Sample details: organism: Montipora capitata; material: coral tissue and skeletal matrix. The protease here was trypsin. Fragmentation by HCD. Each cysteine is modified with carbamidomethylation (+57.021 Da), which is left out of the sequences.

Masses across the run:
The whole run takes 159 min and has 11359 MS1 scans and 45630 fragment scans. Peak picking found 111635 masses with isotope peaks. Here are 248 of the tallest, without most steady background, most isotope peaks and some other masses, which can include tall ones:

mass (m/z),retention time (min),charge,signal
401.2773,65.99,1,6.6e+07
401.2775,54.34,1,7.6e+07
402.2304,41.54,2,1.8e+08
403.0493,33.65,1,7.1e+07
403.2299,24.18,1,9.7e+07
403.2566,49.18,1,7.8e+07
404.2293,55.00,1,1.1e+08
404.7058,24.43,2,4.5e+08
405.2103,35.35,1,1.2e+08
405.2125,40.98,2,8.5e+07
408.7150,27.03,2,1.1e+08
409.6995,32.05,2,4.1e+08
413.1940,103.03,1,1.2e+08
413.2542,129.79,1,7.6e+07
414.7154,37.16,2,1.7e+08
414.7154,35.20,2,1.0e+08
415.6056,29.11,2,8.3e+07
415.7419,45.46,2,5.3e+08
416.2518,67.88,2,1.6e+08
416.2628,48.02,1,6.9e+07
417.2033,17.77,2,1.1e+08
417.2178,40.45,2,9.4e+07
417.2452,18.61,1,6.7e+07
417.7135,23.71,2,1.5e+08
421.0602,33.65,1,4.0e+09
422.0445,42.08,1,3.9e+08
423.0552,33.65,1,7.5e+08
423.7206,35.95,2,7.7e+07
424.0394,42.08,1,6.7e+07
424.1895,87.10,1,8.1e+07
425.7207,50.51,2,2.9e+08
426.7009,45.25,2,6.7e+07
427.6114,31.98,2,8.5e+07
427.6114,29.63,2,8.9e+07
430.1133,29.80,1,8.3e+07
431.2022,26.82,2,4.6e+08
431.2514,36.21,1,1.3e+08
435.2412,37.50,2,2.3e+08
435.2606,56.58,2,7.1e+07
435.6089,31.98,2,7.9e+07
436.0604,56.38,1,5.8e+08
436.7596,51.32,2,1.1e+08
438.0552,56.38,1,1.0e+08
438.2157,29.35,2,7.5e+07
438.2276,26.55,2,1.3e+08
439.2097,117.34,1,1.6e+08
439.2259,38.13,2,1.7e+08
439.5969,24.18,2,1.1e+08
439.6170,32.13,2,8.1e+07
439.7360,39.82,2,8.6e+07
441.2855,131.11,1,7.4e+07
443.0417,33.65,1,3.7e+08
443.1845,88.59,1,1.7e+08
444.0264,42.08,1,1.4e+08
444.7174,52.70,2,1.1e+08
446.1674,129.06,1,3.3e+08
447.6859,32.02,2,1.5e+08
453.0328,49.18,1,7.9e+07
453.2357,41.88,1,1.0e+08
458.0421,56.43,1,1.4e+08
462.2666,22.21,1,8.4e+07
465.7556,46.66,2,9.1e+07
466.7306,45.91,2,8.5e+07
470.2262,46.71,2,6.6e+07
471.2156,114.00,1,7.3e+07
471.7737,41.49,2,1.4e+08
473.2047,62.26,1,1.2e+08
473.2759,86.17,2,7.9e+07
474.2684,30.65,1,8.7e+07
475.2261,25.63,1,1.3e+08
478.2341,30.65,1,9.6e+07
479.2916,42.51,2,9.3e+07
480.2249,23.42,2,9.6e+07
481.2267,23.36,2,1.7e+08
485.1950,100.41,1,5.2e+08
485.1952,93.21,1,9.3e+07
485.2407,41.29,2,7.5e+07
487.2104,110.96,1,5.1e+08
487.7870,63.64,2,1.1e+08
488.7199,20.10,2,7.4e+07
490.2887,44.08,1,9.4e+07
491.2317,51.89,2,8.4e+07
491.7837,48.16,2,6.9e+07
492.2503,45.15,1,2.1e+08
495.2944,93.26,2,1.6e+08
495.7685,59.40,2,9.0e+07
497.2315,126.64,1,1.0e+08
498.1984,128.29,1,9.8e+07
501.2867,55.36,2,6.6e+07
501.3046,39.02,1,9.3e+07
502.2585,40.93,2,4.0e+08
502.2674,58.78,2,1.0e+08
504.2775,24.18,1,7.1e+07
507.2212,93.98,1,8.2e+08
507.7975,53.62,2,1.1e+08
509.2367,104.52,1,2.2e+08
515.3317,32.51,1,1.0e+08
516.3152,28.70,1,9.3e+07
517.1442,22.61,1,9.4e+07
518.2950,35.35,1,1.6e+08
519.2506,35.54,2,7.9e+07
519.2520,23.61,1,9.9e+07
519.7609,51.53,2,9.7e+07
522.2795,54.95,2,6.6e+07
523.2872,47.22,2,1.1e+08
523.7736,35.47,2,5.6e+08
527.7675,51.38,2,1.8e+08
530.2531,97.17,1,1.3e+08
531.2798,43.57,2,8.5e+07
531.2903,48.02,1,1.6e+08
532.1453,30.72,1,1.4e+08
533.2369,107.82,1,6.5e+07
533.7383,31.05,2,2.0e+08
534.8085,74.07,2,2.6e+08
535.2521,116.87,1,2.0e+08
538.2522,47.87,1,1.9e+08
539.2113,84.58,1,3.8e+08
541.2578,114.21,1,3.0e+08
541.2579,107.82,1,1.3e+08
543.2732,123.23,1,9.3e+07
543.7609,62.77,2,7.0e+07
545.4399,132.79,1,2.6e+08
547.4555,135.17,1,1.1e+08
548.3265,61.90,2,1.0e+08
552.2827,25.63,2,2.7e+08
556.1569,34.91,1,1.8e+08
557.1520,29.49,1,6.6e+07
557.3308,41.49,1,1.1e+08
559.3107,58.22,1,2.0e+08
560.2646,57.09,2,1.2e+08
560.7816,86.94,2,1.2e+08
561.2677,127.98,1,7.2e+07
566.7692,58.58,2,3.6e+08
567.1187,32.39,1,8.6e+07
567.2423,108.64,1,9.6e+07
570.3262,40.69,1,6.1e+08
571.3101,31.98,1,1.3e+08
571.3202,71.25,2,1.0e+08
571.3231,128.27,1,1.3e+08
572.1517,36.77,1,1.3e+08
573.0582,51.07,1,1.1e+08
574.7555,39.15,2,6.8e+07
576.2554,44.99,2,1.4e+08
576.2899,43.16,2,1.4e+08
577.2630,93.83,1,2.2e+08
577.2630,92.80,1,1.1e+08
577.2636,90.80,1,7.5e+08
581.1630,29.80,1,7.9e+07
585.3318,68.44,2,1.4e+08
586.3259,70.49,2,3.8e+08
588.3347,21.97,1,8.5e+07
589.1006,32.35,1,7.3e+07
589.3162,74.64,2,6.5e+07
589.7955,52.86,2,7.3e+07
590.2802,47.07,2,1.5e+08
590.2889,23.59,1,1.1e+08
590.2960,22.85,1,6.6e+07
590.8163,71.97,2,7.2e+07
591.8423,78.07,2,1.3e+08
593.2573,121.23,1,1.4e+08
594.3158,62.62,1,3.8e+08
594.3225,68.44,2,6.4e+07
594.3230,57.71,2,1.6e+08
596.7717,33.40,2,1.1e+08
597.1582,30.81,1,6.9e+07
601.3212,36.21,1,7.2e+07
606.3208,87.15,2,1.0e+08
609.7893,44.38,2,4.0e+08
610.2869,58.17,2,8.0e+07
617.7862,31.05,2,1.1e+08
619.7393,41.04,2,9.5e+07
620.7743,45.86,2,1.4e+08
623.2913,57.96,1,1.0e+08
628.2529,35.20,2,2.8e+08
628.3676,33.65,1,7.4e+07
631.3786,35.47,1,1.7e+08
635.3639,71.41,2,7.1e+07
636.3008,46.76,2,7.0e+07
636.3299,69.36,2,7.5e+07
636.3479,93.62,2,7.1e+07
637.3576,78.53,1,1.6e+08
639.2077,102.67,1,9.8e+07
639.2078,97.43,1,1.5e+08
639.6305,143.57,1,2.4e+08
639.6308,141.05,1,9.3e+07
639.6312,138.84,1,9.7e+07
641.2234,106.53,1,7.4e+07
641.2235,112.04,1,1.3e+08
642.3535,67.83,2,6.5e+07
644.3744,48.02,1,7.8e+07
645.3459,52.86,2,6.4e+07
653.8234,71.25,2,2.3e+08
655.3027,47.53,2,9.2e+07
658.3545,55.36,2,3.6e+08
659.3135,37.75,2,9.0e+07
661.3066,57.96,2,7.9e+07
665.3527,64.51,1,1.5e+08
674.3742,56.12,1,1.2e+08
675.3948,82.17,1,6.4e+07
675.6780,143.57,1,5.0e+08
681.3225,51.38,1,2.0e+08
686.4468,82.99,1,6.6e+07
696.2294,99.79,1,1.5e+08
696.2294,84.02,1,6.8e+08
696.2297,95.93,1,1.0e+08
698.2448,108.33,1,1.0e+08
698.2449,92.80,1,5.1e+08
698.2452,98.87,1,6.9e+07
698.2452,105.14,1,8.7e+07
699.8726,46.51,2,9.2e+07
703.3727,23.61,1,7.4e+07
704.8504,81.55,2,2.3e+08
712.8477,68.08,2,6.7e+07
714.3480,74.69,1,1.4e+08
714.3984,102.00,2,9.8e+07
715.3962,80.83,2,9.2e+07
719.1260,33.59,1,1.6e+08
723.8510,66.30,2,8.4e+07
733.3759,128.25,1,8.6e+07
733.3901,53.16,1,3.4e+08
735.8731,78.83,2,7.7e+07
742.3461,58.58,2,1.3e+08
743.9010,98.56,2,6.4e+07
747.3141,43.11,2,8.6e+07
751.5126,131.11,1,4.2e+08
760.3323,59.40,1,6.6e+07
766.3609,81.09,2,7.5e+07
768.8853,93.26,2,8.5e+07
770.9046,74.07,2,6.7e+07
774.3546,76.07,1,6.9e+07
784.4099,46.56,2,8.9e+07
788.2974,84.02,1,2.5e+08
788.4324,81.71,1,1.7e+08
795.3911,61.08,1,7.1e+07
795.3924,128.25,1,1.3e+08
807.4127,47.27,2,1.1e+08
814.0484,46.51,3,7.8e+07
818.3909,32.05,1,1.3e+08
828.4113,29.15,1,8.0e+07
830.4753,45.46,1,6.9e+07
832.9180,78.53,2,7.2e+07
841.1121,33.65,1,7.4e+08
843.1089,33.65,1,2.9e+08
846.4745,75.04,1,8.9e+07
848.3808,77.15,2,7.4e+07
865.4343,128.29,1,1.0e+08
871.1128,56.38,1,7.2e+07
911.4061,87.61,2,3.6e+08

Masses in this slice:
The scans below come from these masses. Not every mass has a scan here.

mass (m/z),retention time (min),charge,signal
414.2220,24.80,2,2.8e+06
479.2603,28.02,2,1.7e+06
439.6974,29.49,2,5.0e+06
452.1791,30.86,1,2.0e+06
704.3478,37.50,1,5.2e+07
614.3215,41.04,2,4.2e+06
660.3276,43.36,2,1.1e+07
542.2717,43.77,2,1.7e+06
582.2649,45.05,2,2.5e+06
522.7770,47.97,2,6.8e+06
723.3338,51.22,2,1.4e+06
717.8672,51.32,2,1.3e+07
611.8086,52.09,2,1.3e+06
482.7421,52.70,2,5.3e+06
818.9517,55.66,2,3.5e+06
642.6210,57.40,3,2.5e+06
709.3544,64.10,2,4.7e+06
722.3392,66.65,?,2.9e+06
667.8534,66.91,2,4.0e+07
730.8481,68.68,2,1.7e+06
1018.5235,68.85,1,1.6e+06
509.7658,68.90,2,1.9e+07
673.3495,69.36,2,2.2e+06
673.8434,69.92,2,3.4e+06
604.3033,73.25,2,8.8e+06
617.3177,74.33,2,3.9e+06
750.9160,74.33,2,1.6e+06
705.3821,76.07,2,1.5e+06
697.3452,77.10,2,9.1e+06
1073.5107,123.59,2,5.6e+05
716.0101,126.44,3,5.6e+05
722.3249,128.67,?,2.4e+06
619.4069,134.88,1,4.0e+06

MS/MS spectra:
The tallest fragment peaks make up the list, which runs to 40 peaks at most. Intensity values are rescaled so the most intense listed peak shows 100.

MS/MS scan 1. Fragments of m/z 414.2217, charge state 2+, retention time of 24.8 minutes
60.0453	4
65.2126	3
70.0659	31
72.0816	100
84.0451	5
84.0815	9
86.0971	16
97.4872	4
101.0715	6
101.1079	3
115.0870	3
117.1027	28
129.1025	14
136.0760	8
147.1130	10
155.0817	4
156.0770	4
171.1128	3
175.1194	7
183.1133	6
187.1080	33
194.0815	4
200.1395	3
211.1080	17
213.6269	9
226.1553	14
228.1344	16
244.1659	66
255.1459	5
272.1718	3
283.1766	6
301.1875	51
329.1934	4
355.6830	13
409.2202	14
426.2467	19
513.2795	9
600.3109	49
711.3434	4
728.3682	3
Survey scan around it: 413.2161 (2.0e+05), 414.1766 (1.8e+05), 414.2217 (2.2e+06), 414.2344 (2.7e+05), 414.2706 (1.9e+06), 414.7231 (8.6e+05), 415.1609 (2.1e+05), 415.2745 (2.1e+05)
Best hit: VQSSPGPR [very strong, 99%]
Interpreted peaks:
| m/z | ion |
|---|---|
| 60.0453 | immonium S |
| 70.0659 | immonium P |
| 72.0816 | immonium V |
| 84.0451 | immonium Q-NH3 |
| 101.0715 | immonium Q |
| 155.0817 | int PG |
| 175.1194 | y1+ |
| 200.1395 | a2+ |
| 211.1080 | b2-NH3+ |
| 213.6269 | y4++ |
| 228.1344 | b2+ |
| 255.1459 | y2-NH3+ |
| 272.1718 | y2+ |
| 329.1934 | y3+ |
| 355.6830 | y7-H2O++ |
| 409.2202 | y4-NH3+ |
| 426.2467 | y4+ |
| 513.2795 | y5+ |
| 600.3109 | y6+ |
| 711.3434 | y7-NH3+ |
| 728.3682 | y7+ |

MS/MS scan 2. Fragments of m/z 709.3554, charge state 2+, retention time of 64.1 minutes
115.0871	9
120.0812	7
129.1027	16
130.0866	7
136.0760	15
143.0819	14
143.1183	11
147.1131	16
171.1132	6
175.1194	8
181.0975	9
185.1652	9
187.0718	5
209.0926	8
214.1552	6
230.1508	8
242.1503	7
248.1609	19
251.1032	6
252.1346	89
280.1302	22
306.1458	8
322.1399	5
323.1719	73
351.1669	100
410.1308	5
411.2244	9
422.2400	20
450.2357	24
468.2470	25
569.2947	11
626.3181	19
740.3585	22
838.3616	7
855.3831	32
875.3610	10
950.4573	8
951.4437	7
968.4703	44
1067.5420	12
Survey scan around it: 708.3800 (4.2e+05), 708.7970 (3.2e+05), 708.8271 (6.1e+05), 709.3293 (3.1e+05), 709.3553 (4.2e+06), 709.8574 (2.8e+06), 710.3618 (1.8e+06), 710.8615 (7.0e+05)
Best hit: [Gln->pyro-Glu]-QPAAVIDNGTGYTK [very strong, 99%]
Interpreted peaks:
| m/z | ion |
|---|---|
| 115.0871 | int AA-CO |
| 129.1027 | y1-H2O+ |
| 130.0866 | y1-NH3+ |
| 136.0760 | immonium Y |
| 143.0819 | int AA |
| 143.1183 | int AV-CO |
| 147.1131 | y1+ |
| 171.1132 | int AV |
| 181.0975 | a2+ |
| 209.0926 | b2+ |
| 230.1508 | y2-H2O+ |
| 242.1503 | int AAV |
| 248.1609 | y2+ |
| 252.1346 | a3+ |
| 280.1302 | b3+ |
| 322.1399 | int TGY |
| 323.1719 | a4+ |
| 351.1669 | b4+ |
| 411.2244 | y3+ |
| 422.2400 | a5+ |
| 450.2357 | b5+ |
| 468.2470 | y4+ |
| 569.2947 | y5+ |
| 626.3181 | y6+ |
| 740.3585 | y7+ |
| 838.3616 | y8-NH3+ |
| 855.3831 | y8+ |
| 950.4573 | b10+ |
| 951.4437 | y9-NH3+ |
| 968.4703 | y9+ |
| 1067.5420 | y10+ |

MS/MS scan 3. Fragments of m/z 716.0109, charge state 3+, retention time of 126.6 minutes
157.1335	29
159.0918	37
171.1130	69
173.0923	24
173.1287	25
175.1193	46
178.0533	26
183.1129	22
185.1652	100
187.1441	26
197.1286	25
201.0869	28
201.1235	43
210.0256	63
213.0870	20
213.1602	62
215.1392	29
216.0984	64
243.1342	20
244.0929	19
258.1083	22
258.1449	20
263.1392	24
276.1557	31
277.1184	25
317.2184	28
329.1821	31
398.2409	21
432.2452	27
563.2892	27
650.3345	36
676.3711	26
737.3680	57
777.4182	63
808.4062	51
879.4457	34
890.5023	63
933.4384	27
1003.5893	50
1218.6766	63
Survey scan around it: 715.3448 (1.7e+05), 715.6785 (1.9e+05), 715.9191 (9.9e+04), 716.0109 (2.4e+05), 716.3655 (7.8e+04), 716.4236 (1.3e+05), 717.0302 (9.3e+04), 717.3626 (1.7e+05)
Best hit: VALDFEQEM[Oxidation]STAASSSSLEK [strong, 90%]
Interpreted peaks:
| m/z | ion |
|---|---|
| 171.1130 | b2+ |
| 258.1449 | y2-H2O+ |
| 276.1557 | y2+ |
| 650.3345 | y6+ |
| 737.3680 | y7+ |
| 808.4062 | y8+ |
| 879.4457 | y9+ |

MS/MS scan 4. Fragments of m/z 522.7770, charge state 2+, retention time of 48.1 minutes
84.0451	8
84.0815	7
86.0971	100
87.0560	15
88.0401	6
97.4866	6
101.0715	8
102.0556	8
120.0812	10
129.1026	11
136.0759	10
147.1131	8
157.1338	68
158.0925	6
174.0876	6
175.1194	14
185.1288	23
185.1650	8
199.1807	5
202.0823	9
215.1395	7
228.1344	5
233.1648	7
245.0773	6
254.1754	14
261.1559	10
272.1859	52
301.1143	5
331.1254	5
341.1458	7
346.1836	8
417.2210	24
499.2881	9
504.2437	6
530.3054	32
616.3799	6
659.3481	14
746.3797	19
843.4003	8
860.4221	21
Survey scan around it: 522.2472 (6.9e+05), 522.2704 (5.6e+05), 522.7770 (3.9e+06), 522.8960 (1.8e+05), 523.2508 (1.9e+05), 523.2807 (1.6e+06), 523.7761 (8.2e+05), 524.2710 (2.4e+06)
Best hit: ALNSELANGR [very strong, 99%]
Interpreted peaks:
| m/z | ion |
|---|---|
| 84.0451 | immonium E-H2O |
| 86.0971 | immonium L/I |
| 87.0560 | immonium N |
| 102.0556 | immonium E |
| 157.1338 | a2+ |
| 158.0925 | y1-NH3+ |
| 174.0876 | int NS-CO |
| 175.1194 | y1+ |
| 185.1288 | b2+ |
| 202.0823 | int NS |
| 228.1344 | int LN |
| 331.1254 | int NSE |
| 346.1836 | y3+ |
| 417.2210 | y4+ |
| 530.3054 | y5+ |
| 659.3481 | y6+ |
| 746.3797 | y7+ |
| 843.4003 | y8-NH3+ |
| 860.4221 | y8+ |

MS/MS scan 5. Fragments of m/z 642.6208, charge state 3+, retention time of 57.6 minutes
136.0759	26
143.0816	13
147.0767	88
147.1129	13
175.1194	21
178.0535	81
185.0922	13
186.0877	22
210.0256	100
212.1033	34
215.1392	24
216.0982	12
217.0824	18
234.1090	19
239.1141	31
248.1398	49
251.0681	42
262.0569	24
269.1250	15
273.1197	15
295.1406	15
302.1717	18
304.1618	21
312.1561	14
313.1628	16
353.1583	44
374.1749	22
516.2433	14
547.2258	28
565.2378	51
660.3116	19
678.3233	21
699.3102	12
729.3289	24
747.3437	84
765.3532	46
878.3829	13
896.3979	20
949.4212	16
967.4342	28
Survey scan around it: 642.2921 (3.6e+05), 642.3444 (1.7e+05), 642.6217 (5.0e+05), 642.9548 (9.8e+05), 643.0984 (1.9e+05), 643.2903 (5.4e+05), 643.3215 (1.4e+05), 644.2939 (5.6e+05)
Best hit: not identified

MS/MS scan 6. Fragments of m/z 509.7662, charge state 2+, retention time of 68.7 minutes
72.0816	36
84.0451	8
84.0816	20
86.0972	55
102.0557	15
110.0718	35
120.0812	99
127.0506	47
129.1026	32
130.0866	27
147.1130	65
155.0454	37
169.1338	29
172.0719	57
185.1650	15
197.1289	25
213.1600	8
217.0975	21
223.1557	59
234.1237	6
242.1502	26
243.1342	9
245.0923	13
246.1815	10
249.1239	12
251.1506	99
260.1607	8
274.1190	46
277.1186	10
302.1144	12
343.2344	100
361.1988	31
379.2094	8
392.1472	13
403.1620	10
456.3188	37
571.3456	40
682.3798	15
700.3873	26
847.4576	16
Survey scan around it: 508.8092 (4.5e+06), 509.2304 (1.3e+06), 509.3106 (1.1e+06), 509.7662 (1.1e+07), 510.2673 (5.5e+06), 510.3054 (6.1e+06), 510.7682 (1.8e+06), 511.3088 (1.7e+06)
Best hit: GNFEDLPVK [very strong, 99%]
Interpreted peaks:
| m/z | ion |
|---|---|
| 72.0816 | immonium V |
| 84.0451 | immonium E-H2O |
| 84.0816 | immonium K-NH3 |
| 86.0972 | immonium L/I |
| 102.0557 | immonium E |
| 120.0812 | immonium F |
| 129.1026 | y1-H2O+ |
| 130.0866 | y1-NH3+ |
| 147.1130 | y1+ |
| 155.0454 | b2-NH3+ |
| 169.1338 | int PV-CO |
| 172.0719 | b2+ |
| 197.1289 | int PV |
| 246.1815 | y2+ |
| 249.1239 | int FE-CO |
| 277.1186 | int FE |
| 302.1144 | b3-NH3+ |
| 343.2344 | y3+ |
| 392.1472 | int FED |
| 456.3188 | y4+ |
| 571.3456 | y5+ |
| 682.3798 | y6-H2O+ |
| 700.3873 | y6+ |
| 847.4576 | y7+ |

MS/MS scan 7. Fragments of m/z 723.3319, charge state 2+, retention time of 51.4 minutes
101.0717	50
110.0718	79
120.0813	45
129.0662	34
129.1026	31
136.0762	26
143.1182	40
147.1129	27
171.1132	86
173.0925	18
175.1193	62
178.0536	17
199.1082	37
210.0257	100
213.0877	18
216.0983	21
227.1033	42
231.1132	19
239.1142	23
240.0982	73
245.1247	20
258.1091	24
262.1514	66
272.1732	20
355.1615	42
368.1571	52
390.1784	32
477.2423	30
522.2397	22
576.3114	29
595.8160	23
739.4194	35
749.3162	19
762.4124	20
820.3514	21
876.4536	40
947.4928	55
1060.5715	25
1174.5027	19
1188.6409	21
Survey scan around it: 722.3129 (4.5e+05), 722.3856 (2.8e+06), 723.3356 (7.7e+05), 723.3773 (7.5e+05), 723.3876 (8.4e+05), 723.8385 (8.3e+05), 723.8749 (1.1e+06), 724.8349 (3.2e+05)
Best hit: VATPEQAEETHAY [strong, 85%]
Interpreted peaks:
| m/z | ion |
|---|---|
| 101.0717 | immonium Q |
| 110.0718 | immonium H |
| 136.0762 | immonium Y |
| 143.1182 | a2+ |
| 171.1132 | b2+ |
| 355.1615 | int PEQ |
| 368.1571 | int ETH |
| 390.1784 | y3+ |
| 749.3162 | y6+ |
| 820.3514 | y7+ |
| 1174.5027 | y10+ |

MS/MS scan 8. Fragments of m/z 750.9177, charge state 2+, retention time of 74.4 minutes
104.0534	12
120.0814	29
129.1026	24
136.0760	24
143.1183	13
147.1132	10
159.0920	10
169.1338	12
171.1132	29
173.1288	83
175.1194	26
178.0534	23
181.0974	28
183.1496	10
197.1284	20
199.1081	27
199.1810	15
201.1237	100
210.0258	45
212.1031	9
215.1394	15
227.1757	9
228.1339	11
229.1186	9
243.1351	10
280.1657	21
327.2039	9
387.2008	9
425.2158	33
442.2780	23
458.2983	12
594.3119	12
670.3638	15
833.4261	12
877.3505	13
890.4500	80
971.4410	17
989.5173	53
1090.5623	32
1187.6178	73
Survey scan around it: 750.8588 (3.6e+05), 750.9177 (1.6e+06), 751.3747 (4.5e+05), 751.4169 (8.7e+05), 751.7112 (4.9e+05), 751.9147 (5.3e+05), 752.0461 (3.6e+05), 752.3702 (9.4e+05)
Best hit: TVLPTVGYNNPGIR [very strong, 99%]
Interpreted peaks:
| m/z | ion |
|---|---|
| 136.0760 | immonium Y |
| 143.1183 | int GI-CO |
| 171.1132 | int GI |
| 173.1288 | a2+ |
| 175.1194 | y1+ |
| 181.0974 | int PT-H2O |
| 199.1081 | int PT |
| 201.1237 | b2+ |
| 212.1031 | int NP |
| 442.2780 | y4+ |
| 594.3119 | y11++ |
| 670.3638 | y6+ |
| 833.4261 | y7+ |
| 890.4500 | y8+ |
| 989.5173 | y9+ |
| 1090.5623 | y10+ |
| 1187.6178 | y11+ |

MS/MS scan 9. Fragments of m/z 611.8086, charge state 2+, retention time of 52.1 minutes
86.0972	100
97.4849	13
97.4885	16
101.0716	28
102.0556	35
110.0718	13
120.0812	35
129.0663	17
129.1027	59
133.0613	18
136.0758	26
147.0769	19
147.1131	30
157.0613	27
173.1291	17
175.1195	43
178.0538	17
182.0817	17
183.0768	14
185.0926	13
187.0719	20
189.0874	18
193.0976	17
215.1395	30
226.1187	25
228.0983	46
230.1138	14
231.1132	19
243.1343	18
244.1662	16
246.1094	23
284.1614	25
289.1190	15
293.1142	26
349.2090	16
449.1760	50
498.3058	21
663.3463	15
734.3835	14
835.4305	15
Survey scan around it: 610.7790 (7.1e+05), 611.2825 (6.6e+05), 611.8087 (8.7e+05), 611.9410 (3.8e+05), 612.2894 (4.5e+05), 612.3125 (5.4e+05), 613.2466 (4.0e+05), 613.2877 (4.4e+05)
Best hit: SSAAATAWQTTK [very strong, 99%]
Interpreted peaks:
| m/z | ion |
|---|---|
| 101.0716 | immonium Q |
| 129.1027 | y1-H2O+ |
| 147.0769 | a2+ |
| 147.1131 | y1+ |
| 157.0613 | b2-H2O+ |
| 228.0983 | b3-H2O+ |
| 230.1138 | int SAA |
| 246.1094 | b3+ |
| 349.2090 | y3+ |
| 663.3463 | y5+ |
| 734.3835 | y6+ |
| 835.4305 | y7+ |

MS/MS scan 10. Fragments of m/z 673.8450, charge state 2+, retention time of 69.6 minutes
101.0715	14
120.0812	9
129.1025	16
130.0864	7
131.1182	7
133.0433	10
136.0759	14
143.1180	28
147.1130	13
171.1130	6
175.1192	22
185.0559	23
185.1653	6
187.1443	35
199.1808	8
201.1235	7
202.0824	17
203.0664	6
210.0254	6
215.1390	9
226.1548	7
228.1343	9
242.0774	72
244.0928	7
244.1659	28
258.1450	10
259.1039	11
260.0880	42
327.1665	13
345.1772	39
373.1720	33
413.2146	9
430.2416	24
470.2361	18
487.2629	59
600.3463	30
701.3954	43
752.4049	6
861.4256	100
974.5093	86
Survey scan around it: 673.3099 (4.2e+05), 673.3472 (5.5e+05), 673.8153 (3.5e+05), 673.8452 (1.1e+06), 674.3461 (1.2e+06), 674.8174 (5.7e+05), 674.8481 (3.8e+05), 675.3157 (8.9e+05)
Best hit: N[Deamidated]SGLICTLGPASR [very strong, 98%]
Interpreted peaks:
| m/z | ion |
|---|---|
| 133.0433 | immonium C(cam) |
| 143.1180 | int GL-CO |
| 171.1130 | int GL |
| 175.1192 | y1+ |
| 185.0559 | b2-H2O+ |
| 187.1443 | int TL-CO |
| 203.0664 | b2+ |
| 215.1390 | int TL |
| 242.0774 | b3-H2O+ |
| 258.1450 | int SGL |
| 260.0880 | b3+ |
| 345.1772 | a4+ |
| 373.1720 | b4+ |
| 413.2146 | y4-NH3+ |
| 430.2416 | y4+ |
| 470.2361 | y5-NH3+ |
| 487.2629 | y5+ |
| 600.3463 | y6+ |
| 701.3954 | y7+ |
| 861.4256 | y8+ |
| 974.5093 | y9+ |

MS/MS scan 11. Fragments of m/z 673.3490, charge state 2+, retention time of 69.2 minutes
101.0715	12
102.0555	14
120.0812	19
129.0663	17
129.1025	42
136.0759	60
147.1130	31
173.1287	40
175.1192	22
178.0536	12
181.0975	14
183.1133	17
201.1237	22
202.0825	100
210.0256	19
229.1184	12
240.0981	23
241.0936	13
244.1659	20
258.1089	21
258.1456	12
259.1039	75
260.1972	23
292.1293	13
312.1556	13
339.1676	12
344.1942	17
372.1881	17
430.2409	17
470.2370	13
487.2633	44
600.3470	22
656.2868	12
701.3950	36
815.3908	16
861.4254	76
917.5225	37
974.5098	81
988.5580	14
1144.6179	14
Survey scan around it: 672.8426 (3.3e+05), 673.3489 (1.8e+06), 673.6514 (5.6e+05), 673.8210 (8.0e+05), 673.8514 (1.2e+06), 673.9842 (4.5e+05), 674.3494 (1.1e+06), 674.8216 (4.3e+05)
Against scan 10, this peptide measures about 0.99 Da lighter. Shared peaks include that scan's y1+, y4+, y5+, y6+, y7+, y8+ and y9+. Shifted by that mass: that scan's b3+ to 259.1039, b4+ to 372.1881.
Best hit: NSGLICTLGPASR [very strong, 99%]
Interpreted peaks:
| m/z | ion |
|---|---|
| 175.1192 | y1+ |
| 202.0825 | b2+ |
| 241.0936 | b3-H2O+ |
| 258.1456 | int SGL |
| 259.1039 | b3+ |
| 344.1942 | a4+ |
| 372.1881 | b4+ |
| 430.2409 | y4+ |
| 470.2370 | y5-NH3+ |
| 487.2633 | y5+ |
| 600.3470 | y6+ |
| 701.3950 | y7+ |
| 861.4254 | y8+ |
| 974.5098 | y9+ |
| 1144.6179 | y11+ |

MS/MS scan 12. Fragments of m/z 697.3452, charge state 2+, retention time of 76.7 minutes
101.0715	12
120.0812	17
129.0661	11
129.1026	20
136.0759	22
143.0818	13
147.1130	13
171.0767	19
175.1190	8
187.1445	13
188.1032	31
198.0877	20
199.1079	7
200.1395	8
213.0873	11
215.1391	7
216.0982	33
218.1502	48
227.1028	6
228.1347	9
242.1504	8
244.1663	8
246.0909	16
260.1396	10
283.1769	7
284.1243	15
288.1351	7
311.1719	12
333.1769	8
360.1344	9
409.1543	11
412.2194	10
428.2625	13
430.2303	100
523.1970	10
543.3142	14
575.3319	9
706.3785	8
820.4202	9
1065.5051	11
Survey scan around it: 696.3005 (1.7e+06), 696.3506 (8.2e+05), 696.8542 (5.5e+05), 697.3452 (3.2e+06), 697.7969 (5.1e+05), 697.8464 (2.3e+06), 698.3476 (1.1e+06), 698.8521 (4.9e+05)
Best hit: NTLNMNYLPDAK [very strong, 99%]
Interpreted peaks:
| m/z | ion |
|---|---|
| 129.1026 | y1-H2O+ |
| 136.0759 | immonium Y |
| 147.1130 | y1+ |
| 187.1445 | int TL-CO |
| 188.1032 | a2+ |
| 198.0877 | b2-H2O+ |
| 200.1395 | y2-H2O+ |
| 213.0873 | int PD |
| 215.1391 | int TL |
| 216.0982 | b2+ |
| 218.1502 | y2+ |
| 228.1347 | int LN |
| 246.0909 | int NM |
| 284.1243 | int PDA |
| 311.1719 | b3-H2O+ |
| 333.1769 | y3+ |
| 360.1344 | int NMN |
| 409.1543 | int MNY |
| 412.2194 | y4-H2O+ |
| 430.2303 | y4+ |
| 523.1970 | int NMNY |
| 543.3142 | y5+ |
| 706.3785 | y6+ |
| 820.4202 | y7+ |
| 1065.5051 | y9+ |

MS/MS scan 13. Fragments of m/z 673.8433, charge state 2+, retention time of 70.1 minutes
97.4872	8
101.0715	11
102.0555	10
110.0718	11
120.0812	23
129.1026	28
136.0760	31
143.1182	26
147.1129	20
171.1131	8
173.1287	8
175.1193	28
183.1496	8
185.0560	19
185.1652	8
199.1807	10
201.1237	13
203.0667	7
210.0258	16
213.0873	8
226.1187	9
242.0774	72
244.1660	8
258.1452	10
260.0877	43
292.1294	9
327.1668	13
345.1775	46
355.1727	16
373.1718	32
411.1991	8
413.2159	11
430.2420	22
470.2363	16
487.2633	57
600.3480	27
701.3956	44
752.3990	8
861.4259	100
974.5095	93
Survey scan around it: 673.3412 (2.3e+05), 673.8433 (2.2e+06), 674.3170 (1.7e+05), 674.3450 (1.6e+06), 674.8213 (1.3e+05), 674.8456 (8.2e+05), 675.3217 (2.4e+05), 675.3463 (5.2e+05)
The same precursor as scan 10 and at about the same time. Shared peaks include that scan's b4+, y1+, y4+, y5+, y6+, y7+, y8+ and y9+.
Best hit: N[Deamidated]SGLICTLGPASR [very strong, 98%]
Interpreted peaks:
| m/z | ion |
|---|---|
| 143.1182 | int GL-CO |
| 171.1131 | int GL |
| 175.1193 | y1+ |
| 185.0560 | b2-H2O+ |
| 203.0667 | b2+ |
| 226.1187 | int GPA |
| 242.0774 | b3-H2O+ |
| 258.1452 | int SGL |
| 260.0877 | b3+ |
| 345.1775 | a4+ |
| 373.1718 | b4+ |
| 413.2159 | y4-NH3+ |
| 430.2420 | y4+ |
| 470.2363 | y5-NH3+ |
| 487.2633 | y5+ |
| 600.3480 | y6+ |
| 701.3956 | y7+ |
| 861.4259 | y8+ |
| 974.5095 | y9+ |

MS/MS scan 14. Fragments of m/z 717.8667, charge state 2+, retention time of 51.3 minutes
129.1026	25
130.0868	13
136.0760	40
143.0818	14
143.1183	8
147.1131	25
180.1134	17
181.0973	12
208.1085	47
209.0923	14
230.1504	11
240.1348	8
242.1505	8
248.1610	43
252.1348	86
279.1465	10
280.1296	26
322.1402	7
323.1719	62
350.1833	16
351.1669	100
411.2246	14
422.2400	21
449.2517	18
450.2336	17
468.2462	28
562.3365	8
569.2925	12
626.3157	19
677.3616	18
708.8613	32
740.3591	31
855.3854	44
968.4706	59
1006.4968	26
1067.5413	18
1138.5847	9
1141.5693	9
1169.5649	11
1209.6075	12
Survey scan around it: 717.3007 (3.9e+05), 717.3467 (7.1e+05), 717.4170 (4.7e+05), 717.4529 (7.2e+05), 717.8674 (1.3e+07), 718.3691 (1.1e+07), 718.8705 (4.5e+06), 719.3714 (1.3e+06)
Against scan 2, this peptide measures about 17.02 Da heavier. Shared peaks include scan 2's y3+, y4+, y5+, y6+, y7+, y8+, y9+ and y10+.
Best hit: QPAAVIDNGTGYTK [very strong, 99%]
Interpreted peaks:
| m/z | ion |
|---|---|
| 129.1026 | y1-H2O+ |
| 130.0868 | y1-NH3+ |
| 136.0760 | immonium Y |
| 143.0818 | int AA |
| 147.1131 | y1+ |
| 208.1085 | b2-H2O+ |
| 209.0923 | b2-NH3+ |
| 230.1504 | y2-H2O+ |
| 240.1348 | int PAA |
| 242.1505 | int AAV |
| 248.1610 | y2+ |
| 279.1465 | b3-H2O+ |
| 280.1296 | b3-NH3+ |
| 322.1402 | int TGY |
| 350.1833 | b4-H2O+ |
| 351.1669 | b4-NH3+ |
| 411.2246 | y3+ |
| 449.2517 | b5-H2O+ |
| 450.2336 | b5-NH3+ |
| 468.2462 | y4+ |
| 562.3365 | b6-H2O+ |
| 569.2925 | y5+ |
| 626.3157 | y6+ |
| 677.3616 | b7-H2O+ |
| 708.8613 | precursor-H2O++ |
| 740.3591 | y7+ |
| 855.3854 | y8+ |
| 968.4706 | y9+ |
| 1006.4968 | b11-H2O+ |
| 1067.5413 | y10+ |
| 1138.5847 | y11+ |
| 1169.5649 | b12-H2O+ |
| 1209.6075 | y12+ |

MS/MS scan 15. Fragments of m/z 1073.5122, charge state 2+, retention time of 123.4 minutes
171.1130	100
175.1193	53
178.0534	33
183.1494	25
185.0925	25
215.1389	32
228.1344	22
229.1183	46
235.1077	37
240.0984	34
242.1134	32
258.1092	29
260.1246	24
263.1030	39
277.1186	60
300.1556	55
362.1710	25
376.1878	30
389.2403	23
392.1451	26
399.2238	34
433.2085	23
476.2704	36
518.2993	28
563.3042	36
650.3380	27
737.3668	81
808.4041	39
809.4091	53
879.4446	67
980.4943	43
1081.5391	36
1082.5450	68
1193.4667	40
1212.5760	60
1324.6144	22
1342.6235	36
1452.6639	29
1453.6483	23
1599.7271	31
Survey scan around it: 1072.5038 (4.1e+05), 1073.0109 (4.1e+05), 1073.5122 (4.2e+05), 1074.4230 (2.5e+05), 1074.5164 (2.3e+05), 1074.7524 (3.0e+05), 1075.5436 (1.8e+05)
The same neutral mass as scan 3, in a different charge state, but 3 min earlier. The peaks in common include that scan's b2+, y6+, y7+, y8+ and y9+.
Best hit: VALDFEQEM[Oxidation]STAASSSSLEK [strong, 90%]
Interpreted peaks:
| m/z | ion |
|---|---|
| 171.1130 | b2+ |
| 242.1134 | int STA-H2O |
| 260.1246 | int STA |
| 300.1556 | int ALD |
| 376.1878 | int LDF |
| 389.2403 | y3+ |
| 392.1451 | int DFE |
| 399.2238 | b4+ |
| 476.2704 | y4+ |
| 563.3042 | y5+ |
| 650.3380 | y6+ |
| 737.3668 | y7+ |
| 808.4041 | y8+ |
| 879.4446 | y9+ |
| 980.4943 | y10+ |
| 1453.6483 | y14-H2O+ |

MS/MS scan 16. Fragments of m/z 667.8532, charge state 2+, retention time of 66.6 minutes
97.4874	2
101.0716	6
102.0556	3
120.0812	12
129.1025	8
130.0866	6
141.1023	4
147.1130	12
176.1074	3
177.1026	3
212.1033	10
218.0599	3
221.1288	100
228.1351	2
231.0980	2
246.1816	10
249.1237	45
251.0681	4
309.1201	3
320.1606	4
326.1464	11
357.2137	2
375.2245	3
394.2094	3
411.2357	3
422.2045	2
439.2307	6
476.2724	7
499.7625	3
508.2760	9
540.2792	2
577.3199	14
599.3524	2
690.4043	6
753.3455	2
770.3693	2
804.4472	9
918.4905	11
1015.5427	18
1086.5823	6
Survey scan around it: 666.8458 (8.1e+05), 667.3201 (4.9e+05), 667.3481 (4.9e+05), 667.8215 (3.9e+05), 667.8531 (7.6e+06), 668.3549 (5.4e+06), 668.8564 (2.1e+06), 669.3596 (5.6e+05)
Best hit: TFAPQNVTTEVK [very strong, 98%]
Interpreted peaks:
| m/z | ion |
|---|---|
| 101.0716 | immonium Q |
| 102.0556 | immonium E |
| 120.0812 | immonium F |
| 129.1025 | y1-H2O+ |
| 130.0866 | y1-NH3+ |
| 147.1130 | y1+ |
| 221.1288 | a2+ |
| 231.0980 | int TE |
| 246.1816 | y2+ |
| 249.1237 | b2+ |
| 320.1606 | b3+ |
| 357.2137 | y3-H2O+ |
| 375.2245 | y3+ |
| 439.2307 | int PQNV |
| 476.2724 | y4+ |
| 499.7625 | y9-NH3++ |
| 508.2760 | y9++ |
| 540.2792 | int PQNVT |
| 577.3199 | y5+ |
| 918.4905 | y8+ |
| 1015.5427 | y9+ |
| 1086.5823 | y10+ |

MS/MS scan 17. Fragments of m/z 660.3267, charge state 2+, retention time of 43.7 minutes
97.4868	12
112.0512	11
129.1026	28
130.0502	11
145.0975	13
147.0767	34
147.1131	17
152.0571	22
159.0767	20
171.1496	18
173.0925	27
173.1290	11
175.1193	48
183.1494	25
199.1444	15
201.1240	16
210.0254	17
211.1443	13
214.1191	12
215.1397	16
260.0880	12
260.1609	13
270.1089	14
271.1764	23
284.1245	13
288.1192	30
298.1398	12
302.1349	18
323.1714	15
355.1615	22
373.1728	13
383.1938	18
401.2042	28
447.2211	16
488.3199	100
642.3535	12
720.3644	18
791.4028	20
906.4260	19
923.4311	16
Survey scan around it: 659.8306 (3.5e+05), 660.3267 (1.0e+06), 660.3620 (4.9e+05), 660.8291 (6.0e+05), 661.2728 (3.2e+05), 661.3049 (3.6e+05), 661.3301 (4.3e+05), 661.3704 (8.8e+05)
Best hit: DAPLTEAGDTTTK [weak, 50%]
Interpreted peaks:
| m/z | ion |
|---|---|
| 129.1026 | y1-H2O+ |
| 147.1131 | y1+ |
| 159.0767 | a2+ |
| 284.1245 | b3+ |
| 923.4311 | y9+ |

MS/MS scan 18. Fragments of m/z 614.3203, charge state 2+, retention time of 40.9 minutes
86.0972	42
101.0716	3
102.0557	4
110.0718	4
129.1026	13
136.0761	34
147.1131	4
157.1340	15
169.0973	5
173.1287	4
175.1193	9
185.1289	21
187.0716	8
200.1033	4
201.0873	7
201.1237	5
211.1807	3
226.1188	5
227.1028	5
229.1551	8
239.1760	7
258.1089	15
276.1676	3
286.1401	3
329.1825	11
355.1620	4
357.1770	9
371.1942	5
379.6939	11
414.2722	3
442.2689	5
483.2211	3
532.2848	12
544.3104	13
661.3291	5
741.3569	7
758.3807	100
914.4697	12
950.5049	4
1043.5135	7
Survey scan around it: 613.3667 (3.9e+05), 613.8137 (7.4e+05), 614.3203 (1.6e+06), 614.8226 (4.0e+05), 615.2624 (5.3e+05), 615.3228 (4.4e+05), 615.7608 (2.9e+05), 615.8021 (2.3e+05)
Best hit: IAEGVPEQQTR [very strong, 99%]
Interpreted peaks:
| m/z | ion |
|---|---|
| 86.0972 | immonium L/I |
| 101.0716 | immonium Q |
| 102.0557 | immonium E |
| 157.1340 | a2+ |
| 175.1193 | y1+ |
| 185.1289 | b2+ |
| 187.0716 | int EG |
| 201.0873 | int AE |
| 227.1028 | int PE |
| 258.1089 | int EQ |
| 276.1676 | y2+ |
| 286.1401 | int EGV |
| 355.1620 | int PEQ |
| 357.1770 | int AEGV |
| 371.1942 | b4+ |
| 379.6939 | y6++ |
| 483.2211 | int PEQQ |
| 532.2848 | y4+ |
| 661.3291 | y5+ |
| 741.3569 | y6-NH3+ |
| 758.3807 | y6+ |
| 914.4697 | y8+ |
| 1043.5135 | y9+ |

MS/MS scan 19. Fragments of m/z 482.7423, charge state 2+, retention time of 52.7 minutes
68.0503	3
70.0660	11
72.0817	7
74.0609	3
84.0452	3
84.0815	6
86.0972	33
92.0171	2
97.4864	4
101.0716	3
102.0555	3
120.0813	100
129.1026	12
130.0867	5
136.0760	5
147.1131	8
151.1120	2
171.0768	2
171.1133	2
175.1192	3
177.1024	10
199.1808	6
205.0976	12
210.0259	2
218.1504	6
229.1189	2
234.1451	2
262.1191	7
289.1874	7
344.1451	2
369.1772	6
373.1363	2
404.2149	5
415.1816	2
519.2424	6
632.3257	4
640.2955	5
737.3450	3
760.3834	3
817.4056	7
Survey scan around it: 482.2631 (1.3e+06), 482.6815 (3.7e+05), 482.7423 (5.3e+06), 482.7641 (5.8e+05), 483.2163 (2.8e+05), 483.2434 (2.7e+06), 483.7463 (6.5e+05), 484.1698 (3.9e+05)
Best hit: FGGALDDAAK [very strong, 99%]
Interpreted peaks:
| m/z | ion |
|---|---|
| 84.0815 | immonium K-NH3 |
| 86.0972 | immonium L/I |
| 120.0813 | immonium F |
| 129.1026 | y1-H2O+ |
| 130.0867 | y1-NH3+ |
| 147.1131 | y1+ |
| 177.1024 | a2+ |
| 205.0976 | b2+ |
| 218.1504 | y2+ |
| 229.1189 | int LD |
| 262.1191 | b3+ |
| 289.1874 | y3+ |
| 344.1451 | int LDD |
| 373.1363 | int DDAA |
| 404.2149 | y4+ |
| 415.1816 | int ALDD |
| 519.2424 | y5+ |
| 632.3257 | y6+ |
| 760.3834 | y8+ |
| 817.4056 | y9+ |

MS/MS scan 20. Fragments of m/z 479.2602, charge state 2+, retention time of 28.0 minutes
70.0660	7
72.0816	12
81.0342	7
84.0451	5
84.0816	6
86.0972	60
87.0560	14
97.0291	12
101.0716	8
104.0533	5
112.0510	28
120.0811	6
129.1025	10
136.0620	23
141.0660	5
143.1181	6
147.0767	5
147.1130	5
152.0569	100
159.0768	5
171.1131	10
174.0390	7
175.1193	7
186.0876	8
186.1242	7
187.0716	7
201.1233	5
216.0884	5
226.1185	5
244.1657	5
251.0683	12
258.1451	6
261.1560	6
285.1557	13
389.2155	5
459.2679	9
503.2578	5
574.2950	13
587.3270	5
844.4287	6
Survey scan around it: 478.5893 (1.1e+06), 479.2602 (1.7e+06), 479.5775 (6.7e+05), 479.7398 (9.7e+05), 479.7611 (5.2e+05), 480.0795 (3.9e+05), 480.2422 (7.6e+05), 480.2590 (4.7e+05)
Best hit: LGNVANNQK [very strong, 99%]
Interpreted peaks:
| m/z | ion |
|---|---|
| 72.0816 | immonium V |
| 84.0451 | immonium Q-NH3 |
| 84.0816 | immonium K-NH3 |
| 86.0972 | immonium L/I |
| 87.0560 | immonium N |
| 101.0716 | immonium Q |
| 129.1025 | y1-H2O+ |
| 143.1181 | a2+ |
| 147.1130 | y1+ |
| 171.1131 | b2+ |
| 258.1451 | y2-NH3+ |
| 285.1557 | b3+ |
| 389.2155 | y3+ |
| 503.2578 | y4+ |
| 574.2950 | y5+ |
| 844.4287 | y8+ |

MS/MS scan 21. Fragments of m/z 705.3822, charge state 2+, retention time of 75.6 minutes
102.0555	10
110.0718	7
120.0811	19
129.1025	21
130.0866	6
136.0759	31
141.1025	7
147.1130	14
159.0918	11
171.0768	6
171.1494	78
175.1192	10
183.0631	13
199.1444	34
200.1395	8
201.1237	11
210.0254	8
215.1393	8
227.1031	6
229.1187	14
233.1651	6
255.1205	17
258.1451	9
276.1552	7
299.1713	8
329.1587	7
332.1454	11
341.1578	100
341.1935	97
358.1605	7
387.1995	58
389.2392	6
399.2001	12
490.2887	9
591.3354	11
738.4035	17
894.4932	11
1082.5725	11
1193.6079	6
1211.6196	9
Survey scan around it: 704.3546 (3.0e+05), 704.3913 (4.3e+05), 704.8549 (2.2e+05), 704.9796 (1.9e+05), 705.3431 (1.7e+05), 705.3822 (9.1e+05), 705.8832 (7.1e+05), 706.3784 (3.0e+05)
Best hit: VVESTGVFTTIEK [very strong, 99%]
Interpreted peaks:
| m/z | ion |
|---|---|
| 102.0555 | immonium E |
| 120.0811 | immonium F |
| 129.1025 | y1-H2O+ |
| 130.0866 | y1-NH3+ |
| 147.1130 | y1+ |
| 171.1494 | a2+ |
| 199.1444 | b2+ |
| 258.1451 | y2-H2O+ |
| 276.1552 | y2+ |
| 389.2392 | y3+ |
| 490.2887 | y4+ |
| 591.3354 | y5+ |
| 738.4035 | y6+ |
| 894.4932 | y8+ |
| 1082.5725 | y10+ |
| 1193.6079 | y11-H2O+ |
| 1211.6196 | y11+ |

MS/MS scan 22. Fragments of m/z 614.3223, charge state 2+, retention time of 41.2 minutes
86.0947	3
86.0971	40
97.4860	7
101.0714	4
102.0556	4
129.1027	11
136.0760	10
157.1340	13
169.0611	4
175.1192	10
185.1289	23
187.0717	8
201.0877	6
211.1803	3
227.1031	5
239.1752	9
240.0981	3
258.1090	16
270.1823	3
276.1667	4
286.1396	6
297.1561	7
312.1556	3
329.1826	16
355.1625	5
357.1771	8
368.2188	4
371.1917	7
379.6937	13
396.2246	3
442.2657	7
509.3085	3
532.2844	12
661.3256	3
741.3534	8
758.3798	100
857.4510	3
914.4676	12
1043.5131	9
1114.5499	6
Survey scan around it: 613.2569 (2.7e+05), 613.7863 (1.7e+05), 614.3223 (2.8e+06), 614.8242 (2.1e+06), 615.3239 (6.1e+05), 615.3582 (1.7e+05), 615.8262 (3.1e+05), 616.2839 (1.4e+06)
Same precursor as scan 18 and at about the same time. The peaks in common include scan 18's y1+, y2+, y4+, y5+, y6+, y6++, y8+ and y9+.
Best hit: IAEGVPEQQTR [very strong, 99%]
Interpreted peaks:
| m/z | ion |
|---|---|
| 86.0971 | immonium L/I |
| 101.0714 | immonium Q |
| 102.0556 | immonium E |
| 157.1340 | a2+ |
| 169.0611 | int EG-H2O |
| 175.1192 | y1+ |
| 185.1289 | b2+ |
| 187.0717 | int EG |
| 201.0877 | int AE |
| 227.1031 | int PE |
| 240.0981 | int EQ-H2O |
| 258.1090 | int EQ |
| 276.1667 | y2+ |
| 286.1396 | int EGV |
| 355.1625 | int PEQ |
| 357.1771 | int AEGV |
| 371.1917 | b4+ |
| 379.6937 | y6++ |
| 532.2844 | y4+ |
| 661.3256 | y5+ |
| 741.3534 | y6-NH3+ |
| 758.3798 | y6+ |
| 857.4510 | y7+ |
| 914.4676 | y8+ |
| 1043.5131 | y9+ |
| 1114.5499 | y10+ |

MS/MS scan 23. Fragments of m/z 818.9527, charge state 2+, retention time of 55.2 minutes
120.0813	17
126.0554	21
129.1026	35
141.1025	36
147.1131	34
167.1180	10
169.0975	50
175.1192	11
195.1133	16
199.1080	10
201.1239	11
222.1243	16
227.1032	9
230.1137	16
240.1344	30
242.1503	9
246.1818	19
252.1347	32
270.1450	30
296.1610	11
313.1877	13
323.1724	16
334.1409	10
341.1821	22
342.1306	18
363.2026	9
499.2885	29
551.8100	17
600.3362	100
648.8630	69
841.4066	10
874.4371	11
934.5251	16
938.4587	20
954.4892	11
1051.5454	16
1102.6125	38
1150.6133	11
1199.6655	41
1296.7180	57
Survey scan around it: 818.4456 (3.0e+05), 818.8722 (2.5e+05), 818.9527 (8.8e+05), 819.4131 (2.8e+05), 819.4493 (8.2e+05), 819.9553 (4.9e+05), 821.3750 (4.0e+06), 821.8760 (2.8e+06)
Best hit: APATPPPASSGSSVALVK [strong, 90%]
Interpreted peaks:
| m/z | ion |
|---|---|
| 129.1026 | y1-H2O+ |
| 141.1025 | a2+ |
| 147.1131 | y1+ |
| 167.1180 | int PP-CO |
| 169.0975 | b2+ |
| 195.1133 | int PP |
| 199.1080 | int TP |
| 222.1243 | b3-H2O+ |
| 240.1344 | b3+ |
| 246.1818 | y2+ |
| 252.1347 | int PAT-H2O |
| 270.1450 | int PAT |
| 296.1610 | int TPP |
| 313.1877 | a4+ |
| 323.1724 | b4-H2O+ |
| 341.1821 | b4+ |
| 363.2026 | int PPPA |
| 551.8100 | y12++ |
| 600.3362 | y13++ |
| 648.8630 | y14++ |
| 934.5251 | y10+ |
| 1102.6125 | y12+ |
| 1199.6655 | y13+ |
| 1296.7180 | y14+ |

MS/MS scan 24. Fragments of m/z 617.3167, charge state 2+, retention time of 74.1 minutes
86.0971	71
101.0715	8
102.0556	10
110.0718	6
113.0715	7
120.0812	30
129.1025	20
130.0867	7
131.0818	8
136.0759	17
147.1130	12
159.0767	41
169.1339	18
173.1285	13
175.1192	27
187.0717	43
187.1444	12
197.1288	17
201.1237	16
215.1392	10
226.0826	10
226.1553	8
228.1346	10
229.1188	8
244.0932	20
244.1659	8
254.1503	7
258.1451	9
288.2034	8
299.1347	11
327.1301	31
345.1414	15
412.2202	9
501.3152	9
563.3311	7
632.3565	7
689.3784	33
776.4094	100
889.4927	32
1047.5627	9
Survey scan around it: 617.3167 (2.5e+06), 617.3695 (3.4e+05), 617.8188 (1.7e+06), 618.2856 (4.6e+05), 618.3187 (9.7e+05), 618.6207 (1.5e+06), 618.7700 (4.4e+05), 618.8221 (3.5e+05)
Best hit: DAGTISGMNVLR [very strong, 99%]
Interpreted peaks:
| m/z | ion |
|---|---|
| 86.0971 | immonium L/I |
| 159.0767 | a2+ |
| 173.1285 | int IS-CO |
| 175.1192 | y1+ |
| 187.0717 | b2+ |
| 187.1444 | int TI-CO |
| 197.1288 | int TI-H2O |
| 201.1237 | int IS |
| 215.1392 | int TI |
| 226.0826 | b3-H2O+ |
| 244.0932 | b3+ |
| 258.1451 | int ISG |
| 288.2034 | y2+ |
| 327.1301 | b4-H2O+ |
| 345.1414 | b4+ |
| 501.3152 | y4+ |
| 632.3565 | y5+ |
| 689.3784 | y6+ |
| 776.4094 | y7+ |
| 889.4927 | y8+ |
| 1047.5627 | y10+ |

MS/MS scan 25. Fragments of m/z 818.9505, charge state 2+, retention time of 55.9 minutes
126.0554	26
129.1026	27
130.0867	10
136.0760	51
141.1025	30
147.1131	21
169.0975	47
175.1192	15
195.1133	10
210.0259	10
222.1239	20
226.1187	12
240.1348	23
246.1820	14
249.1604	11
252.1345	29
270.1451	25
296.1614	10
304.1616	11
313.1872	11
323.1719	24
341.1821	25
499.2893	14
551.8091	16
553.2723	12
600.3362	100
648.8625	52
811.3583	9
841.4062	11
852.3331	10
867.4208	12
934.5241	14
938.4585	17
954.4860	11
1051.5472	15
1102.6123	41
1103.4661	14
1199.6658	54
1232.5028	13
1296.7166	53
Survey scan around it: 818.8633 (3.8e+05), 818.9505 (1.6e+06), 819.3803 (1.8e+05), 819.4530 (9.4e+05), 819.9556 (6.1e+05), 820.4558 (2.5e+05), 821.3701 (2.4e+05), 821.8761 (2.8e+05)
Same precursor as scan 23. The peaks in common include that scan's y2+, y10+, y12+, y12++, y13+, y13++, y14+ and y14++.
Best hit: APATPPPASSGSSVALVK [strong, 90%]
Interpreted peaks:
| m/z | ion |
|---|---|
| 129.1026 | y1-H2O+ |
| 130.0867 | y1-NH3+ |
| 141.1025 | a2+ |
| 147.1131 | y1+ |
| 169.0975 | b2+ |
| 195.1133 | int PP |
| 222.1239 | b3-H2O+ |
| 240.1348 | b3+ |
| 246.1820 | y2+ |
| 252.1345 | int PAT-H2O |
| 270.1451 | int PAT |
| 296.1614 | int TPP |
| 313.1872 | a4+ |
| 323.1719 | b4-H2O+ |
| 341.1821 | b4+ |
| 551.8091 | y12++ |
| 600.3362 | y13++ |
| 648.8625 | y14++ |
| 934.5241 | y10+ |
| 1102.6123 | y12+ |
| 1199.6658 | y13+ |
| 1296.7166 | y14+ |

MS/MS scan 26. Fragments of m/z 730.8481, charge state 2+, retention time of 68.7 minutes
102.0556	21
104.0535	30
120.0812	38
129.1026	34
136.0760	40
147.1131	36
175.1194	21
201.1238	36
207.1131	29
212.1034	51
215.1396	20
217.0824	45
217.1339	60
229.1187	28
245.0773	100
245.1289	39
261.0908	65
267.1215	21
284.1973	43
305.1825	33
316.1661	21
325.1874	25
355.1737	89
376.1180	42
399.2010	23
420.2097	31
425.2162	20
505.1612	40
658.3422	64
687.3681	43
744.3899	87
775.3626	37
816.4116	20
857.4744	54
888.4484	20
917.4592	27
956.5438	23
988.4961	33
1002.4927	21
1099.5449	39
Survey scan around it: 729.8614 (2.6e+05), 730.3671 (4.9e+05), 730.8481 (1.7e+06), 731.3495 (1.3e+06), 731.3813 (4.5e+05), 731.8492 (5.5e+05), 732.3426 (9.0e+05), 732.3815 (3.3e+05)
Best hit: DDMELIGPAVDGTK [strong, 90%]
Interpreted peaks:
| m/z | ion |
|---|---|
| 102.0556 | immonium E |
| 104.0535 | immonium M |
| 129.1026 | y1-H2O+ |
| 147.1131 | y1+ |
| 284.1973 | int LIG |
| 305.1825 | y3+ |
| 325.1874 | int GPAV |
| 376.1180 | int DME |
| 420.2097 | y4+ |
| 687.3681 | y7+ |
| 744.3899 | y8+ |
| 857.4744 | y9+ |

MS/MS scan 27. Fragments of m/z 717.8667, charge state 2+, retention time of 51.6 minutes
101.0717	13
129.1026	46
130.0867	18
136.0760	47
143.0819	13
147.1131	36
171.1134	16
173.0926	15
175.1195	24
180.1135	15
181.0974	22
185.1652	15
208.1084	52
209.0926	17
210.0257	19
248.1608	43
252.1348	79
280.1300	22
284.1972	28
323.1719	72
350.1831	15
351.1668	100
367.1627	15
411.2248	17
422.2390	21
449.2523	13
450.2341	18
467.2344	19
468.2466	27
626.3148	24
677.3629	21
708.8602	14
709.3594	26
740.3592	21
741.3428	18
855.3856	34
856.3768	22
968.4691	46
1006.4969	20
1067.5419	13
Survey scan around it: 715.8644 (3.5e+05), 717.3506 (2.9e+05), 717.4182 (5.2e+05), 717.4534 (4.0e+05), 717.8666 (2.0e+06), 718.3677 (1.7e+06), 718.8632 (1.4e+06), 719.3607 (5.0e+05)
Same precursor as scan 14 and at about the same time. The peaks in common include that scan's y2+, y3+, y4+, y6+, y7+, y8+, y9+ and y10+.
Best hit: QPAAVIDNGTGYTK [very strong, 99%]
Interpreted peaks:
| m/z | ion |
|---|---|
| 101.0717 | a1+ |
| 129.1026 | y1-H2O+ |
| 130.0867 | y1-NH3+ |
| 136.0760 | immonium Y |
| 143.0819 | int AA |
| 147.1131 | y1+ |
| 171.1134 | int AV |
| 208.1084 | b2-H2O+ |
| 209.0926 | b2-NH3+ |
| 248.1608 | y2+ |
| 280.1300 | b3-NH3+ |
| 284.1972 | int AVI |
| 350.1831 | b4-H2O+ |
| 351.1668 | b4-NH3+ |
| 411.2248 | y3+ |
| 449.2523 | b5-H2O+ |
| 450.2341 | b5-NH3+ |
| 468.2466 | y4+ |
| 626.3148 | y6+ |
| 677.3629 | b7-H2O+ |
| 708.8602 | precursor-H2O++ |
| 709.3594 | precursor-NH3++ |
| 740.3592 | y7+ |
| 855.3856 | y8+ |
| 968.4691 | y9+ |
| 1006.4969 | b11-H2O+ |
| 1067.5419 | y10+ |

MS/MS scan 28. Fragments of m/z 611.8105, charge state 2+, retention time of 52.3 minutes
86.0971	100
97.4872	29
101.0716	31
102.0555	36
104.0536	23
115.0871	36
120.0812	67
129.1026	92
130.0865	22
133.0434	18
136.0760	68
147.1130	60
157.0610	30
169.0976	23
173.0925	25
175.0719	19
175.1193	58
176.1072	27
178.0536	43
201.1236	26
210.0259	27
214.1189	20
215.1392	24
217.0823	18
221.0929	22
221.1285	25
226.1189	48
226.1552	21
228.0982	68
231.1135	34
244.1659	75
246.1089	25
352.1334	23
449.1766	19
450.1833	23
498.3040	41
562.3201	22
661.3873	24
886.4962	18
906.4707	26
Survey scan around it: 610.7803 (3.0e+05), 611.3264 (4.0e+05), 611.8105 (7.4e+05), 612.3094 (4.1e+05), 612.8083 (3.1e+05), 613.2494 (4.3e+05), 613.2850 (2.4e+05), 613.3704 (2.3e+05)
Best hit: SSAAATAWQTTK [strong, 90%]
Interpreted peaks:
| m/z | ion |
|---|---|
| 101.0716 | immonium Q |
| 129.1026 | y1-H2O+ |
| 130.0865 | y1-NH3+ |
| 147.1130 | y1+ |
| 157.0610 | b2-H2O+ |
| 175.0719 | b2+ |
| 228.0982 | b3-H2O+ |
| 246.1089 | b3+ |
| 906.4707 | y8+ |

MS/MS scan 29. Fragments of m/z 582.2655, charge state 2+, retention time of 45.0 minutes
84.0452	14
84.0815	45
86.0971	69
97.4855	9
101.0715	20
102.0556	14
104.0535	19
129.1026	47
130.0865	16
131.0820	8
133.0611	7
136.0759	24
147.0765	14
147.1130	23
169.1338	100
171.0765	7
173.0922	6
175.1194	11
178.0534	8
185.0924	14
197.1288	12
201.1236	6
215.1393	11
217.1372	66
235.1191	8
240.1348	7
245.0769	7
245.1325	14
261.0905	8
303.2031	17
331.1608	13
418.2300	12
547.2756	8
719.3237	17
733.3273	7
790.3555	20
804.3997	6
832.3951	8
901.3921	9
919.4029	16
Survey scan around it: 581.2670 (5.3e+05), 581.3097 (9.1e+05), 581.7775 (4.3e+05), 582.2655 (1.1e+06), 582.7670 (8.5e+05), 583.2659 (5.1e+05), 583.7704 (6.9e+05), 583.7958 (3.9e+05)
Best hit: LMEAGDEDGVK [very strong, 98%]
Interpreted peaks:
| m/z | ion |
|---|---|
| 84.0452 | immonium E-H2O |
| 84.0815 | immonium K-NH3 |
| 86.0971 | immonium L/I |
| 102.0556 | immonium E |
| 104.0535 | immonium M |
| 129.1026 | y1-H2O+ |
| 130.0865 | y1-NH3+ |
| 147.1130 | y1+ |
| 217.1372 | a2+ |
| 245.0769 | int DE |
| 245.1325 | b2+ |
| 261.0905 | int ME |
| 303.2031 | y3+ |
| 418.2300 | y4+ |
| 547.2756 | y5+ |
| 719.3237 | y7+ |
| 790.3555 | y8+ |
| 901.3921 | y9-H2O+ |
| 919.4029 | y9+ |

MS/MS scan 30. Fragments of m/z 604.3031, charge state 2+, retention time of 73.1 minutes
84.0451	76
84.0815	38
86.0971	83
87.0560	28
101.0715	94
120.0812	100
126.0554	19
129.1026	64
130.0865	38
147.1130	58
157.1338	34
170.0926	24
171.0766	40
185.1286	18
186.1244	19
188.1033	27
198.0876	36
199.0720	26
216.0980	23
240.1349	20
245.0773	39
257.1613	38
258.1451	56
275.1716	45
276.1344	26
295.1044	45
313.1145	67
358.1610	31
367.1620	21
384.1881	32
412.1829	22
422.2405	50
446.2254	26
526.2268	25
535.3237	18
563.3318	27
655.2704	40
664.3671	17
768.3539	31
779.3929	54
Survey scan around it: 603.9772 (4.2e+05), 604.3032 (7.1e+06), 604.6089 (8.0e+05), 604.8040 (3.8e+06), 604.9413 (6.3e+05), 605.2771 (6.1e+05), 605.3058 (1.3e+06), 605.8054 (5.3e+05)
Best hit: QSNVDELFQK [very strong, 99%]
Interpreted peaks:
| m/z | ion |
|---|---|
| 84.0451 | immonium E-H2O |
| 84.0815 | immonium K-NH3 |
| 86.0971 | immonium L/I |
| 87.0560 | immonium N |
| 101.0715 | a1+ |
| 120.0812 | immonium F |
| 129.1026 | y1-H2O+ |
| 130.0865 | y1-NH3+ |
| 147.1130 | y1+ |
| 188.1033 | a2+ |
| 198.0876 | b2-H2O+ |
| 199.0720 | b2-NH3+ |
| 216.0980 | b2+ |
| 245.0773 | int DE |
| 257.1613 | y2-H2O+ |
| 258.1451 | y2-NH3+ |
| 275.1716 | y2+ |
| 276.1344 | int FQ |
| 313.1145 | b3-NH3+ |
| 358.1610 | int DEL |
| 412.1829 | b4-NH3+ |
| 422.2405 | y3+ |
| 526.2268 | b5-H2O+ |
| 535.3237 | y4+ |
| 655.2704 | b6-H2O+ |
| 664.3671 | y5+ |
| 768.3539 | b7-H2O+ |
| 779.3929 | y6+ |

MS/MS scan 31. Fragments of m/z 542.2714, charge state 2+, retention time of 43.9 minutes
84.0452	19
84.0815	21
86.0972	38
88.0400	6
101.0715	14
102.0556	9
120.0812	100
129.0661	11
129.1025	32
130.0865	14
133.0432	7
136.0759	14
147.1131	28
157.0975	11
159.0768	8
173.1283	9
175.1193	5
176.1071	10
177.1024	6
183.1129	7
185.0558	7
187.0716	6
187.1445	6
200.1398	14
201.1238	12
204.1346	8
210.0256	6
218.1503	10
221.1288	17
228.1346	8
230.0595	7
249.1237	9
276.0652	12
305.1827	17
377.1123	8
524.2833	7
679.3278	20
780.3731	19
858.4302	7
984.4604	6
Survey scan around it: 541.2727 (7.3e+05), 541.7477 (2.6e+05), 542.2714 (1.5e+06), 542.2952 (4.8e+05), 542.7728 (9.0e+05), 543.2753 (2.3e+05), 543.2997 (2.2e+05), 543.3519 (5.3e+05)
Best hit: VGFTGSTETGK [very strong, 99%]
Interpreted peaks:
| m/z | ion |
|---|---|
| 84.0452 | immonium E-H2O |
| 84.0815 | immonium K-NH3 |
| 102.0556 | immonium E |
| 120.0812 | immonium F |
| 129.1025 | a2+ |
| 130.0865 | y1-NH3+ |
| 147.1131 | y1+ |
| 157.0975 | b2+ |
| 159.0768 | int TG |
| 204.1346 | y2+ |
| 221.1288 | int FT-CO |
| 249.1237 | int FT |
| 305.1827 | y3+ |
| 679.3278 | y7+ |
| 780.3731 | y8+ |
| 984.4604 | y10+ |

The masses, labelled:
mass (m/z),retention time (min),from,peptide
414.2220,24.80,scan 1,VQSSPGPR
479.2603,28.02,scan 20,LGNVANNQK
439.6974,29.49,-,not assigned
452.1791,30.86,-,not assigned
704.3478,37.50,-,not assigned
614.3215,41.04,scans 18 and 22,IAEGVPEQQTR
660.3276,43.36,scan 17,DAPLTEAGDTTTK (uncertain)
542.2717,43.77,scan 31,VGFTGSTETGK
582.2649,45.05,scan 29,LMEAGDEDGVK
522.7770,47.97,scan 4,ALNSELANGR
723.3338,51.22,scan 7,VATPEQAEETHAY
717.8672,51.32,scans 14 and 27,QPAAVIDNGTGYTK
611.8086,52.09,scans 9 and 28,SSAAATAWQTTK
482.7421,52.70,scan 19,FGGALDDAAK
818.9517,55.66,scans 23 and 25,APATPPPASSGSSVALVK
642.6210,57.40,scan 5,not assigned
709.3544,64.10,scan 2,[Gln->pyro-Glu]-QPAAVIDNGTGYTK
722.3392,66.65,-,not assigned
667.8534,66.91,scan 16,TFAPQNVTTEVK
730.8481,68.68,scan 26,DDMELIGPAVDGTK
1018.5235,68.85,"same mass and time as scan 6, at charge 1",GNFEDLPVK
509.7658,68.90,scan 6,GNFEDLPVK
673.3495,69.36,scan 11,NSGLICTLGPASR
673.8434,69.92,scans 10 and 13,N[Deamidated]SGLICTLGPASR
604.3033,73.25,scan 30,QSNVDELFQK
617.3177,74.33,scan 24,DAGTISGMNVLR
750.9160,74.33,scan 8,TVLPTVGYNNPGIR
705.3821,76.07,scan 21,VVESTGVFTTIEK
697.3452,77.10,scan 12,NTLNMNYLPDAK
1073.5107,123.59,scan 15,VALDFEQEM[Oxidation]STAASSSSLEK
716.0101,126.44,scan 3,VALDFEQEM[Oxidation]STAASSSSLEK
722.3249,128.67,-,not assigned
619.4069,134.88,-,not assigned